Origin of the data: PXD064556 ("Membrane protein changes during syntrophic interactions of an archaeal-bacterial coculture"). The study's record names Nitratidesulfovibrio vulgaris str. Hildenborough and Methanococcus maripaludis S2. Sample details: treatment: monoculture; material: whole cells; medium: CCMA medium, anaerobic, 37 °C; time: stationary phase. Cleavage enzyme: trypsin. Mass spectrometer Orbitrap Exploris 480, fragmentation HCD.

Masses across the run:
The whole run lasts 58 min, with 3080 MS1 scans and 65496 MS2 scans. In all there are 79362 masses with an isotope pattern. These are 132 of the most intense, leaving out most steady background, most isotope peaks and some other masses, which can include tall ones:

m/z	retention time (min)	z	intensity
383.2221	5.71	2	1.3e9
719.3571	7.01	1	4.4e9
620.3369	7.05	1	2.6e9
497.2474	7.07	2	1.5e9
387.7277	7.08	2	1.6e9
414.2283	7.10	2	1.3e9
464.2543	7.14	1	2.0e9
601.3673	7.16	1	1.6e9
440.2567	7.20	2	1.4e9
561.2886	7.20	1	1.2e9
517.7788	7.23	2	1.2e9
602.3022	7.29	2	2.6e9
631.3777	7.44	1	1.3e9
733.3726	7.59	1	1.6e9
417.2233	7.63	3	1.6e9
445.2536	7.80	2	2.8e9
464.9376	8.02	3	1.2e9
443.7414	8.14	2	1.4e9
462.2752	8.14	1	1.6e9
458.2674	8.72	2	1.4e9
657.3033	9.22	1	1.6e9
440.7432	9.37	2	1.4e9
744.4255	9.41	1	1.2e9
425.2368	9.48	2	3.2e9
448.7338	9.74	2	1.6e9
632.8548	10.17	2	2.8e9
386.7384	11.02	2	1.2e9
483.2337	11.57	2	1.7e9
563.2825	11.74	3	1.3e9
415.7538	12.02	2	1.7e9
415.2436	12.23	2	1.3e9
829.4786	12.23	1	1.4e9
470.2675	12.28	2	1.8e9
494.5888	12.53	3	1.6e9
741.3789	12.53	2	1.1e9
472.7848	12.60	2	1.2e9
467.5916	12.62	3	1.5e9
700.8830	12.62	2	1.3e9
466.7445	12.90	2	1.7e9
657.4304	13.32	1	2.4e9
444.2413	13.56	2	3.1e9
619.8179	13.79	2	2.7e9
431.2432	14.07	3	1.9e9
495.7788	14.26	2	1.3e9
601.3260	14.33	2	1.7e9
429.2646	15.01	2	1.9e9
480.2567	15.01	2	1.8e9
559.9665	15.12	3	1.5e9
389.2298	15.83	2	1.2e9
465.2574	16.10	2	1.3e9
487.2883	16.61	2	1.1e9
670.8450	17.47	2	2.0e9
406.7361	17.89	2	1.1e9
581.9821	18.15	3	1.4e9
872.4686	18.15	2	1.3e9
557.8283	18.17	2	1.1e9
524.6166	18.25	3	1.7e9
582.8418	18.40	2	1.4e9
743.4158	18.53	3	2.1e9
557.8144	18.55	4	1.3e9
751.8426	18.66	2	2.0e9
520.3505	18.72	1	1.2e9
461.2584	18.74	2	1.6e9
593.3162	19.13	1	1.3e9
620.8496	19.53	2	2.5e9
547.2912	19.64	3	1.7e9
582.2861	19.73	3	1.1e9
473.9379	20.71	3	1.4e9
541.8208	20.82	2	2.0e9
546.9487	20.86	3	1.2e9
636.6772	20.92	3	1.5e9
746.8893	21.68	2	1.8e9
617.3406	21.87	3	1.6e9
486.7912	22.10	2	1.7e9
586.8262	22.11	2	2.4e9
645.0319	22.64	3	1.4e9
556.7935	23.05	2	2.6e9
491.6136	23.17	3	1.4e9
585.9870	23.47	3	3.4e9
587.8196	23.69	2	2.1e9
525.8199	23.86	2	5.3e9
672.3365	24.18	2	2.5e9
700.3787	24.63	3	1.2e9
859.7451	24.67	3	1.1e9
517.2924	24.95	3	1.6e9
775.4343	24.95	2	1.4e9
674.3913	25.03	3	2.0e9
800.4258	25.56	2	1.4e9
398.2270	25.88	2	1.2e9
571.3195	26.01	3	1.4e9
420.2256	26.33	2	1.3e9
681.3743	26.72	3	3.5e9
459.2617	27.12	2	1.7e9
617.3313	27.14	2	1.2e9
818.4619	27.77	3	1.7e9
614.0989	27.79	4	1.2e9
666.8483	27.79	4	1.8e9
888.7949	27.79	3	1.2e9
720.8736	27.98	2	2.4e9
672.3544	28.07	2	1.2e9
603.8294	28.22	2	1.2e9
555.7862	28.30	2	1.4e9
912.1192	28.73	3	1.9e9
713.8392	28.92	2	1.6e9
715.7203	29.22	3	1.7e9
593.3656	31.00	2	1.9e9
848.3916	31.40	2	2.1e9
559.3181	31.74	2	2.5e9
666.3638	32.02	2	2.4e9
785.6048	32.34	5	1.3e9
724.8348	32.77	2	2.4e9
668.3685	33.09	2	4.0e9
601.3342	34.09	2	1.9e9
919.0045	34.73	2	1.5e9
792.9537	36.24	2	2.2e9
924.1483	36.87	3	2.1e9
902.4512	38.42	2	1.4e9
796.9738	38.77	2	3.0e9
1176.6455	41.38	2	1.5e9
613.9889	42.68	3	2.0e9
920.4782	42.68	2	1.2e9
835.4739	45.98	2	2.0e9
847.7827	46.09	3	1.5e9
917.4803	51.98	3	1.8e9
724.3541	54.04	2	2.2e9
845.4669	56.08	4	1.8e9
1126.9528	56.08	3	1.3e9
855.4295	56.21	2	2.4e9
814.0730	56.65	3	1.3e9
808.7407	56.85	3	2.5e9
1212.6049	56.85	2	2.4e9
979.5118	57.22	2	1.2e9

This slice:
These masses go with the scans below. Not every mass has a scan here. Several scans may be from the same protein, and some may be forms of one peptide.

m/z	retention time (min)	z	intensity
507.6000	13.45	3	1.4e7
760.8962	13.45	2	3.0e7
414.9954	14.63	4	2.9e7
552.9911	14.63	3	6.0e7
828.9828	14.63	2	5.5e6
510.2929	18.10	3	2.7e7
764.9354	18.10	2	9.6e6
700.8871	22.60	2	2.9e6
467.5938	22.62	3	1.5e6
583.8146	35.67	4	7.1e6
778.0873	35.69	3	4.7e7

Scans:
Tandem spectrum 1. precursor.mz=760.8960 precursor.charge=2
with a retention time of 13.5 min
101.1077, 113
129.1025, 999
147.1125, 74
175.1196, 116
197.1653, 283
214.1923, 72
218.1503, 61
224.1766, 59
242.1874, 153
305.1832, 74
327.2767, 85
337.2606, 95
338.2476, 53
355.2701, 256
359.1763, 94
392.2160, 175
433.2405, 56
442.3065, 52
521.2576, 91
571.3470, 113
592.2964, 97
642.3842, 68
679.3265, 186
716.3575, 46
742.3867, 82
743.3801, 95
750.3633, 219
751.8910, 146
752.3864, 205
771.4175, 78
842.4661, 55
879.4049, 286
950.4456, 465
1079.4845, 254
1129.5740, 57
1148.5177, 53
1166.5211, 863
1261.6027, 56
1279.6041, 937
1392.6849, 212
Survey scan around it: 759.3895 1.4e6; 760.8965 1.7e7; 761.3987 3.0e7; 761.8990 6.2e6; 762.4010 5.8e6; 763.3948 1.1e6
Assigned peaks: 147.1125: y1+ +K; 218.1503: y2+ +A; 305.1832: y3+ +S; 392.2160: y4+ +S; 521.2576: y5+ +E; 592.2964: y6+ +A; 679.3265: y7+ +S; 750.3633: y8+ +A; 879.4049: y9+ +E; 950.4456: y10+ +A; 1079.4845: y11+ +E; 1166.5211: y12+ +S; 1279.6041: y13+ +I; 1392.6849: y14+ +I; 242.1874: b2+ +KI; 355.2701: b3+ +I; 442.3065: b4+ +S; 571.3470: b5+ +E; 642.3842: b6+ +A; 771.4175: b7+ +E; 842.4661: b8+ +A; 1129.5740: b11+ +SAE; 129.1025: y1-H2O+; 1148.5177: y12-H2O+; 1261.6027: y13-H2O+; 224.1766: b2-H2O+; 337.2606: b3-H2O+; 338.2476: b3-NH3+; 101.1077: a1+; 214.1923: a2+; 327.2767: a3+; 751.8910: parent-H2O++; 752.3864: parent-NH3++
Best candidate: KIISEAEASAESSAK
How sure: very strong
Alternatives: nothing close
Protein: A1A0 ATPase, subunit H (atpH, Q6LYF3)

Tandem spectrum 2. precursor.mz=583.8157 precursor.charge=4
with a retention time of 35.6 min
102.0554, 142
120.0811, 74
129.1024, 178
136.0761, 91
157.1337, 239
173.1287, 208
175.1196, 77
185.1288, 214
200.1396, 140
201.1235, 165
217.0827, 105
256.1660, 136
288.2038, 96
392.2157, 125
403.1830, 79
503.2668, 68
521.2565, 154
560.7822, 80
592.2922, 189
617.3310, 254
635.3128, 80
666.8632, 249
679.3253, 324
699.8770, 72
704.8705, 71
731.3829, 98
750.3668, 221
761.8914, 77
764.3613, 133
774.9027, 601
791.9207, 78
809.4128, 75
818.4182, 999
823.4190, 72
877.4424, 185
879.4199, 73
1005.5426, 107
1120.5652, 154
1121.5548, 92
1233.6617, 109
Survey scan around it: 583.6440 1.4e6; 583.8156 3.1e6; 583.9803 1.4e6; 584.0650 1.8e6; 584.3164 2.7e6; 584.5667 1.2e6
Relative to scan 1, the neutral mass is about 811.46 Da heavier. The peaks in common include scan 1's y4+, y5+, y6+, y7+, y8+ and y9+.
Assigned peaks: 392.2157: y4+; 521.2565: y5+ +E; 592.2922: y6+ +A; 679.3253: y7+ +S; 750.3668: y8+ +A; 879.4199: y9+ +E; 185.1288: b2+ +LA; 256.1660: b3+ +A; 129.1024: y1-H2O+; 200.1396: y2-H2O+; 201.1235: y2-NH3+; 157.1337: a2+; 102.0554: immonium E
Best candidate: LAAIEEGKKIISEAEASAESSAK
How sure: strong
Alternatives: nothing close
Protein: A1A0 ATPase, subunit H (atpH, Q6LYF3)

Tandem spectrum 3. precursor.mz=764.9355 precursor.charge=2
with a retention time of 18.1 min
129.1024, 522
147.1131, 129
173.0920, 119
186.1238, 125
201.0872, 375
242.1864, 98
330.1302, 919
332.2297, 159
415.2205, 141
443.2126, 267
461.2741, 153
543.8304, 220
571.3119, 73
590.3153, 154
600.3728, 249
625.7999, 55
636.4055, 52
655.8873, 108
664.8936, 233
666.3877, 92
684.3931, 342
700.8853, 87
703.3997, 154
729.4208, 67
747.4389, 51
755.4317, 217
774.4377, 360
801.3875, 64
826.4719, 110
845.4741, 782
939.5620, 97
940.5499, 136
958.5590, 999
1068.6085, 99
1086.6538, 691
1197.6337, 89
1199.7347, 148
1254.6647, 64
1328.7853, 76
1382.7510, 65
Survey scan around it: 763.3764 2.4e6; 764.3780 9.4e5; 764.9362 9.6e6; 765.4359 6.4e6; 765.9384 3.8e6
Assigned peaks: 147.1131: y1+ +K; 332.2297: y3+ +GK; 461.2741: y4+ +E; 590.3153: y5+ +E; 703.3997: y6+ +I; 774.4377: y7+ +A; 845.4741: y8+ +A; 958.5590: y9+ +L; 1086.6538: y10+ +K; 543.8304: y10++; 1199.7347: y11+ +I; 600.3728: y11++; 1328.7853: y12+ +E; 664.8936: y12++; 729.4208: y13++ +E; 201.0872: b2+ +AE; 330.1302: b3+ +E; 443.2126: b4+ +I; 571.3119: b5+ +K; 684.3931: b6+ +L; 755.4317: b7+ +A; 826.4719: b8+ +A; 1197.6337: b11+ +IEE; 1254.6647: b12+ +G; 1382.7510: b13+ +K; 129.1024: y1-H2O+; 940.5499: y9-H2O+; 655.8873: y12-H2O++; 666.3877: b6-H2O+; 173.0920: a2+; 415.2205: a4+; 186.1238: internal-GK; 242.1864: internal-IK
Best candidate: AEEIKLAAIEEGKK
How sure: very strong
Alternatives: nothing close
Protein: A1A0 ATPase, subunit H (atpH, Q6LYF3)

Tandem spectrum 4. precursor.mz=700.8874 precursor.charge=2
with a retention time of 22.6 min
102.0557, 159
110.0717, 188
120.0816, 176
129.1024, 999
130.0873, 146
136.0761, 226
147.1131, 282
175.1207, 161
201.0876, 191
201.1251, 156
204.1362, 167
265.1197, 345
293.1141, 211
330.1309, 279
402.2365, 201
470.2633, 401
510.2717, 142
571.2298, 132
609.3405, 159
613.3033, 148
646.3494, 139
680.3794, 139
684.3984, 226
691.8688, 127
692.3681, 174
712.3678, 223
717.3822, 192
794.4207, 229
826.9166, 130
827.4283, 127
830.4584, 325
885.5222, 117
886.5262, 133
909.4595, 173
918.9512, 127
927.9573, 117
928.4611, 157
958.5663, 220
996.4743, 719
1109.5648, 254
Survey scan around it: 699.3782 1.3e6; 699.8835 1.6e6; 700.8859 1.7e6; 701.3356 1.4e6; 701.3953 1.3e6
Relative to scan 3, the neutral mass is about 128.10 Da lighter. The peaks in common include that scan's b2+, b3+, b6+ and y1+. Shifted by that mass: that scan's y3+ to 204.1362 (y2+ here), y7+ to 646.3494 (y6+ here), y8+ to 717.3822 (y7+ here), y9+ to 830.4584 (y8+ here), y10+ to 958.5663 (y9+ here).
Assigned peaks: 147.1131: y1+ +K; 204.1362: y2+ +G; 646.3494: y6+; 717.3822: y7+ +A; 830.4584: y8+ +L; 958.5663: y9+ +K; 201.0876: b2+ +AE; 330.1309: b3+ +E; 684.3984: b6+ +IKL; 129.1024: y1-H2O+; 130.0873: y1-NH3+; 692.3681: parent-NH3++; 102.0557: immonium E
Best candidate: AEEIKLAAIEEGK
How sure: very strong
Alternatives: nothing close
Protein: A1A0 ATPase, subunit H (atpH, Q6LYF3)

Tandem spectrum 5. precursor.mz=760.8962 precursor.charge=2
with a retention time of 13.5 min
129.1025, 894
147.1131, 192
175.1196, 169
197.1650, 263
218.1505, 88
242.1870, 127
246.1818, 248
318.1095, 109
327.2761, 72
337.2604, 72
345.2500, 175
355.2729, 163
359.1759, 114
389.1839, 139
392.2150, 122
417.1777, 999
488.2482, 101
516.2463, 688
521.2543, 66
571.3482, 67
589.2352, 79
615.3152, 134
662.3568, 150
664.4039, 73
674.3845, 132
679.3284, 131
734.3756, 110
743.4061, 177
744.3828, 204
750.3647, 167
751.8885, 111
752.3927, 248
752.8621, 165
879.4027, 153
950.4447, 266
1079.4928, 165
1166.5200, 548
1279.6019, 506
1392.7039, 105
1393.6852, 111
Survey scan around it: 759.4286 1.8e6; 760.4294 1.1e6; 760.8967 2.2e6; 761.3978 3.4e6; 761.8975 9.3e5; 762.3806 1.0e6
The same precursor as scan 1 and at about the same time. Recurring here: that scan's y5+, y7+, y8+, y9+, y10+, y11+, y12+ and y13+.
Assigned peaks: 147.1131: y1+ +K; 218.1505: y2+ +A; 392.2150: y4+ +SS; 521.2543: y5+ +E; 679.3284: y7+ +SA; 750.3647: y8+ +A; 879.4027: y9+ +E; 950.4447: y10+ +A; 1079.4928: y11+ +E; 1166.5200: y12+ +S; 1279.6019: y13+ +I; 242.1870: b2+ +KI; 355.2729: b3+ +I; 571.3482: b5+ +SE; 129.1025: y1-H2O+; 337.2604: b3-H2O+; 327.2761: a3+; 751.8885: parent-H2O++
Best candidate: KIISEAEASAESSAK
How sure: very strong
Alternatives: nothing close
Protein: A1A0 ATPase, subunit H (atpH, Q6LYF3)

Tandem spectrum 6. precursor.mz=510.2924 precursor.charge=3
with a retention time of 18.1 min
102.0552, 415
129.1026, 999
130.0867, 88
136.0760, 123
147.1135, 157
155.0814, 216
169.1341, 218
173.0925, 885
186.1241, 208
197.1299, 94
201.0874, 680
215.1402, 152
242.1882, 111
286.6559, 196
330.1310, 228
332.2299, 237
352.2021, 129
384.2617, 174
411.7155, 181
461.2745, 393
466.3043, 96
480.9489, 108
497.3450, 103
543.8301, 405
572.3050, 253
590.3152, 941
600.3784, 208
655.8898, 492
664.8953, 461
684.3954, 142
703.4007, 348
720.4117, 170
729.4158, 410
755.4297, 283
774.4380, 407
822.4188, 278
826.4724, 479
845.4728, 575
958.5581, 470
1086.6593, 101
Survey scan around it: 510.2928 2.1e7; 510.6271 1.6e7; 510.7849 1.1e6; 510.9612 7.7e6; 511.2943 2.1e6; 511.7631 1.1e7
The same neutral mass as scan 3, in a different charge state and at about the same time. The peaks in common include scan 3's y7+, y8+, y9+, y10+, y10++, y11++, y12++ and y13++.
Assigned peaks: 147.1135: y1+ +K; 332.2299: y3+ +GK; 461.2745: y4+ +E; 590.3152: y5+ +E; 703.4007: y6+ +I; 352.2021: y6++; 774.4380: y7+ +A; 845.4728: y8+ +A; 958.5581: y9+ +L; 1086.6593: y10+ +K; 543.8301: y10++; 600.3784: y11++ +I; 664.8953: y12++ +E; 729.4158: y13++ +E; 201.0874: b2+ +AE; 330.1310: b3+ +E; 684.3954: b6+ +IKL; 755.4297: b7+ +A; 826.4724: b8+ +A; 129.1026: y1-H2O+; 130.0867: y1-NH3+; 572.3050: y5-H2O+; 286.6559: y5-H2O++; 655.8898: y12-H2O++; 720.4117: y13-H2O++; 173.0925: a2+; 186.1241: internal-GK; 242.1882: internal-IK; 384.2617: internal-KLAA; 102.0552: immonium E
Best candidate: AEEIKLAAIEEGKK
How sure: very strong
Alternatives: nothing close
Protein: A1A0 ATPase, subunit H (atpH, Q6LYF3)

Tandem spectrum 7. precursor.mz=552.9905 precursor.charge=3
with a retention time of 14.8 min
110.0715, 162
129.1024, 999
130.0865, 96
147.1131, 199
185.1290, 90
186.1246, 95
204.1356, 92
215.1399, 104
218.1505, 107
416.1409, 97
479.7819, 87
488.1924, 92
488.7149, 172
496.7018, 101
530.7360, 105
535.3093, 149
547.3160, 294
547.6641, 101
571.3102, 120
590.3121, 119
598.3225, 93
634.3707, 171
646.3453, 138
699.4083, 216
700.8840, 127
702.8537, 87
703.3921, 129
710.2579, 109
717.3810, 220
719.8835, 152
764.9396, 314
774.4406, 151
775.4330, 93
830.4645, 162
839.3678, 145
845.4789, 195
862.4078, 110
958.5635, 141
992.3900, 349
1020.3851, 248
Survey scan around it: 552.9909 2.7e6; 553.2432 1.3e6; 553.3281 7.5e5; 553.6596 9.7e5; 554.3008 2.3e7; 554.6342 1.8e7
Compared with scan 4, the neutral mass is about 256.19 Da heavier. Recurring here: scan 4's y1+, y2+, y6+, y7+, y8+ and y9+.
Assigned peaks: 147.1131: y1+ +K; 204.1356: y2+ +G; 646.3453: y6+; 717.3810: y7+ +A; 830.4645: y8+ +L; 958.5635: y9+ +K; 479.7819: y9++; 700.8840: y13++; 764.9396: y14++ +K; 129.1024: b2++ +KK; 699.4083: b6+; 130.0865: y1-NH3+; 186.1246: y2-H2O+; 547.3160: parent-NH3+++; 185.1290: internal-LA
Best candidate: KKAEEIKLAAIEEGK
How sure: very strong
Alternatives: nothing close
Protein: A1A0 ATPase, subunit H (atpH, Q6LYF3)

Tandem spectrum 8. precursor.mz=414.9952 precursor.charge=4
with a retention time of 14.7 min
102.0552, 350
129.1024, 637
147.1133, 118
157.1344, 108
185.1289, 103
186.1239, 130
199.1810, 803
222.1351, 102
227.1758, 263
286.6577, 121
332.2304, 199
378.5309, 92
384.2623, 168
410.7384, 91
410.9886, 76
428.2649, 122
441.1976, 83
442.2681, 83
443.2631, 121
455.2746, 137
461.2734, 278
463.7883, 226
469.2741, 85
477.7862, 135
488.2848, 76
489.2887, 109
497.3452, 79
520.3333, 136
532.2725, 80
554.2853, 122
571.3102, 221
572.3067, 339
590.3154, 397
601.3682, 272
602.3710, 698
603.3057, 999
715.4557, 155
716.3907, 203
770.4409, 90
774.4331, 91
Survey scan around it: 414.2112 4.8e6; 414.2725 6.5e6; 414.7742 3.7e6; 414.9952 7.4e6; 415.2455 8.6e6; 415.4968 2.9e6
Relative to scan 3, this peptide measures about 128.10 Da heavier. The peaks in common include scan 3's y1+, y3+, y4+, y5+ and y7+. Moved by the same mass: scan 3's b4+ to 571.3102 (b5+ here).
Assigned peaks: 147.1133: y1+ +K; 332.2304: y3+ +GK; 461.2734: y4+ +E; 590.3154: y5+ +E; 774.4331: y7+ +AI; 571.3102: b5+; 442.2681: b8++ +KLA; 477.7862: b9++ +A; 129.1024: y1-H2O+; 443.2631: y4-H2O+; 222.1351: y4-H2O++; 572.3067: y5-H2O+; 286.6577: y5-H2O++; 441.1976: b4-NH3+; 554.2853: b5-NH3+; 469.2741: b9-NH3++; 410.7384: parent-NH3++++; 384.2623: internal-KLAA; 102.0552: immonium E; 410.9886: parent-NH3++++ isotope
Best candidate: KAEEIKLAAIEEGKK
How sure: very strong
Alternatives: nothing close
Protein: A1A0 ATPase, subunit H (atpH, Q6LYF3)

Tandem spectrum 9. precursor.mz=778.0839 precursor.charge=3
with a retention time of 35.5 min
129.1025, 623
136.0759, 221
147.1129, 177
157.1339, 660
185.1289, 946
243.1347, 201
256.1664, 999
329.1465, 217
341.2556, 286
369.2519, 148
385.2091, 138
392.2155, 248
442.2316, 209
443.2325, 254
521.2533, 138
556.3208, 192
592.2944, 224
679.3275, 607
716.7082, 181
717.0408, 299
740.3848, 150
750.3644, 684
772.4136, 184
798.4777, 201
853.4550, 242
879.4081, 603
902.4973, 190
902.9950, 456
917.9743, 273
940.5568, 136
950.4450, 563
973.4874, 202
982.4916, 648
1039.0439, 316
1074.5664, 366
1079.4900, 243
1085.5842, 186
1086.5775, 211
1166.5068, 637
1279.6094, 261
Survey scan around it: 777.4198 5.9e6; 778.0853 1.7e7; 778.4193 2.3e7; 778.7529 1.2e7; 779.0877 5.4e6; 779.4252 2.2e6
The same neutral mass as scan 2, at another charge and at about the same time. Shared peaks include scan 2's b2+, b3+, y4+, y5+, y6+, y7+, y8+ and y9+.
Assigned peaks: 147.1129: y1+ +K; 392.2155: y4+ +SSA; 521.2533: y5+ +E; 592.2944: y6+ +A; 679.3275: y7+ +S; 750.3644: y8+ +A; 879.4081: y9+ +E; 950.4450: y10+ +A; 1079.4900: y11+ +E; 1279.6094: y13+ +IS; 853.4550: y17++; 917.9743: y18++ +E; 982.4916: y19++ +E; 1039.0439: y20++ +I; 1074.5664: y21++ +A; 716.7082: y21+++; 740.3848: y22+++ +A; 185.1289: b2+ +LA; 256.1664: b3+ +A; 369.2519: b4+ +I; 940.5568: b9+; 129.1025: y1-H2O+; 973.4874: y19-H2O++; 157.1339: a2+; 341.2556: a4+; 772.4136: parent-NH3+++; 243.1347: internal-IE; 385.2091: internal-AAIE; 717.0408: y21+++ isotope
Best candidate: LAAIEEGKKIISEAEASAESSAK
How sure: very strong
Alternatives: nothing close
Protein: A1A0 ATPase, subunit H (atpH, Q6LYF3)

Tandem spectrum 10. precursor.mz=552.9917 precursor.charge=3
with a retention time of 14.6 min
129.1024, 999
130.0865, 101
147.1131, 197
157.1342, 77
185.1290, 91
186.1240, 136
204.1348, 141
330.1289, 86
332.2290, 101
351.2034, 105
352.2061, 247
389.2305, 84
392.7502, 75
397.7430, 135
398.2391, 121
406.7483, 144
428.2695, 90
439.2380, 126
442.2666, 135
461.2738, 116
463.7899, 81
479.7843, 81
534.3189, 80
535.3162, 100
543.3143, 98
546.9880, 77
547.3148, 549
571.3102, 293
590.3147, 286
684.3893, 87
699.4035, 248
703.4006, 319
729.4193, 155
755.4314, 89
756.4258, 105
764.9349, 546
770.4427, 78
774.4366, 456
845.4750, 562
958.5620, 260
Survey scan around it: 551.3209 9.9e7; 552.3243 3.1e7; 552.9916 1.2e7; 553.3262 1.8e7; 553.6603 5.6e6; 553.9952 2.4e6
Same neutral mass as scan 8, in a different charge state and at about the same time. Recurring here: scan 8's b5+, b8++, y1+, y3+, y4+, y5+ and y7+.
Assigned peaks: 147.1131: y1+ +K; 332.2290: y3+ +GK; 461.2738: y4+ +E; 590.3147: y5+ +E; 703.4006: y6+ +I; 352.2061: y6++; 774.4366: y7+ +A; 845.4750: y8+ +A; 958.5620: y9+ +L; 479.7843: y9++; 729.4193: y13++; 764.9349: y14++ +A; 571.3102: b5+; 699.4035: b6+ +K; 406.7483: b7++ +L; 442.2666: b8++ +A; 129.1024: y1-H2O+; 130.0865: y1-NH3+; 756.4258: y7-H2O+; 535.3162: y10-NH3++; 397.7430: b7-H2O++; 398.2391: b7-NH3++; 543.3143: a5+; 546.9880: parent-H2O+++; 547.3148: parent-NH3+++; 157.1342: internal-LA-CO; 185.1290: internal-LA; 186.1240: internal-GK; 330.1289: internal-AEE
Best candidate: KAEEIKLAAIEEGKK
How sure: very strong
Alternatives: nothing close
Protein: A1A0 ATPase, subunit H (atpH, Q6LYF3)

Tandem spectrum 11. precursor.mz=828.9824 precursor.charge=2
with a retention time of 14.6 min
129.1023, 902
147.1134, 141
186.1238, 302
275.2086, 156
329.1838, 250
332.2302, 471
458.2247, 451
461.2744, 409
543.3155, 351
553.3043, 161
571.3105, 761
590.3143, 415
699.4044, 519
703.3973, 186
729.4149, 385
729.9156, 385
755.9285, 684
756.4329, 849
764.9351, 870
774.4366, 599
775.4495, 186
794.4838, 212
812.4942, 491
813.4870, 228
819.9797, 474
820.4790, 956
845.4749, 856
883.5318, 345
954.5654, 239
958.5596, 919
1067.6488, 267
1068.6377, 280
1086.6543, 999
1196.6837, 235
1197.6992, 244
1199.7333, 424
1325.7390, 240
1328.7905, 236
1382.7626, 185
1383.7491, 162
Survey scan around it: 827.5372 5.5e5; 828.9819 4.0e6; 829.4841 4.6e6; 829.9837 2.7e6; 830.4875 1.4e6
Same neutral mass as scan 8, in a different charge state and at about the same time. The peaks in common include that scan's b5+, y1+, y3+, y4+, y5+ and y7+.
Assigned peaks: 147.1134: y1+ +K; 275.2086: y2+ +K; 332.2302: y3+ +G; 461.2744: y4+ +E; 590.3143: y5+ +E; 703.3973: y6+ +I; 774.4366: y7+ +A; 845.4749: y8+ +A; 958.5596: y9+ +L; 1086.6543: y10+ +K; 1199.7333: y11+ +I; 1328.7905: y12+ +E; 729.4149: y13++ +E; 764.9351: y14++ +A; 329.1838: b3+ +KAE; 458.2247: b4+ +E; 571.3105: b5+ +I; 699.4044: b6+ +K; 812.4942: b7+ +L; 883.5318: b8+ +A; 954.5654: b9+ +A; 1067.6488: b10+ +I; 1196.6837: b11+ +E; 1325.7390: b12+ +E; 1382.7626: b13+ +G; 755.9285: b14++ +K; 129.1023: y1-H2O+; 756.4329: y7-H2O+; 1068.6377: y10-H2O+; 553.3043: b5-H2O+; 794.4838: b7-H2O+; 543.3155: a5+; 819.9797: parent-H2O++; 820.4790: parent-NH3++; 186.1238: internal-GK; 729.9156: y13++ isotope
Best candidate: KAEEIKLAAIEEGKK
How sure: very strong
Alternatives: nothing close
Protein: A1A0 ATPase, subunit H (atpH, Q6LYF3)

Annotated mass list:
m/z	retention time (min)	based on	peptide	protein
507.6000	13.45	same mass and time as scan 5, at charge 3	KIISEAEASAESSAK	atpH
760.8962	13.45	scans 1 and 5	KIISEAEASAESSAK	atpH
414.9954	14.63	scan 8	KAEEIKLAAIEEGKK	atpH
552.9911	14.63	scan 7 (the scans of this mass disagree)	KKAEEIKLAAIEEGK	atpH
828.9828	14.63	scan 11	KAEEIKLAAIEEGKK	atpH
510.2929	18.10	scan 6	AEEIKLAAIEEGKK	atpH
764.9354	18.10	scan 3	AEEIKLAAIEEGKK	atpH
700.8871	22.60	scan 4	AEEIKLAAIEEGK	atpH
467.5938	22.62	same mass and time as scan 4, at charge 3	AEEIKLAAIEEGK	atpH
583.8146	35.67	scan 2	LAAIEEGKKIISEAEASAESSAK	atpH
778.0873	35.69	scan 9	LAAIEEGKKIISEAEASAESSAK	atpH

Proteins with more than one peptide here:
- Scans 1, 2, 3, 4, 5, 6, 7, 8, 9, 10 and 11: 6 peptides of A1A0 ATPase, subunit H (atpH, Q6LYF3). These scans cover residues 26-55 of its 102 residues.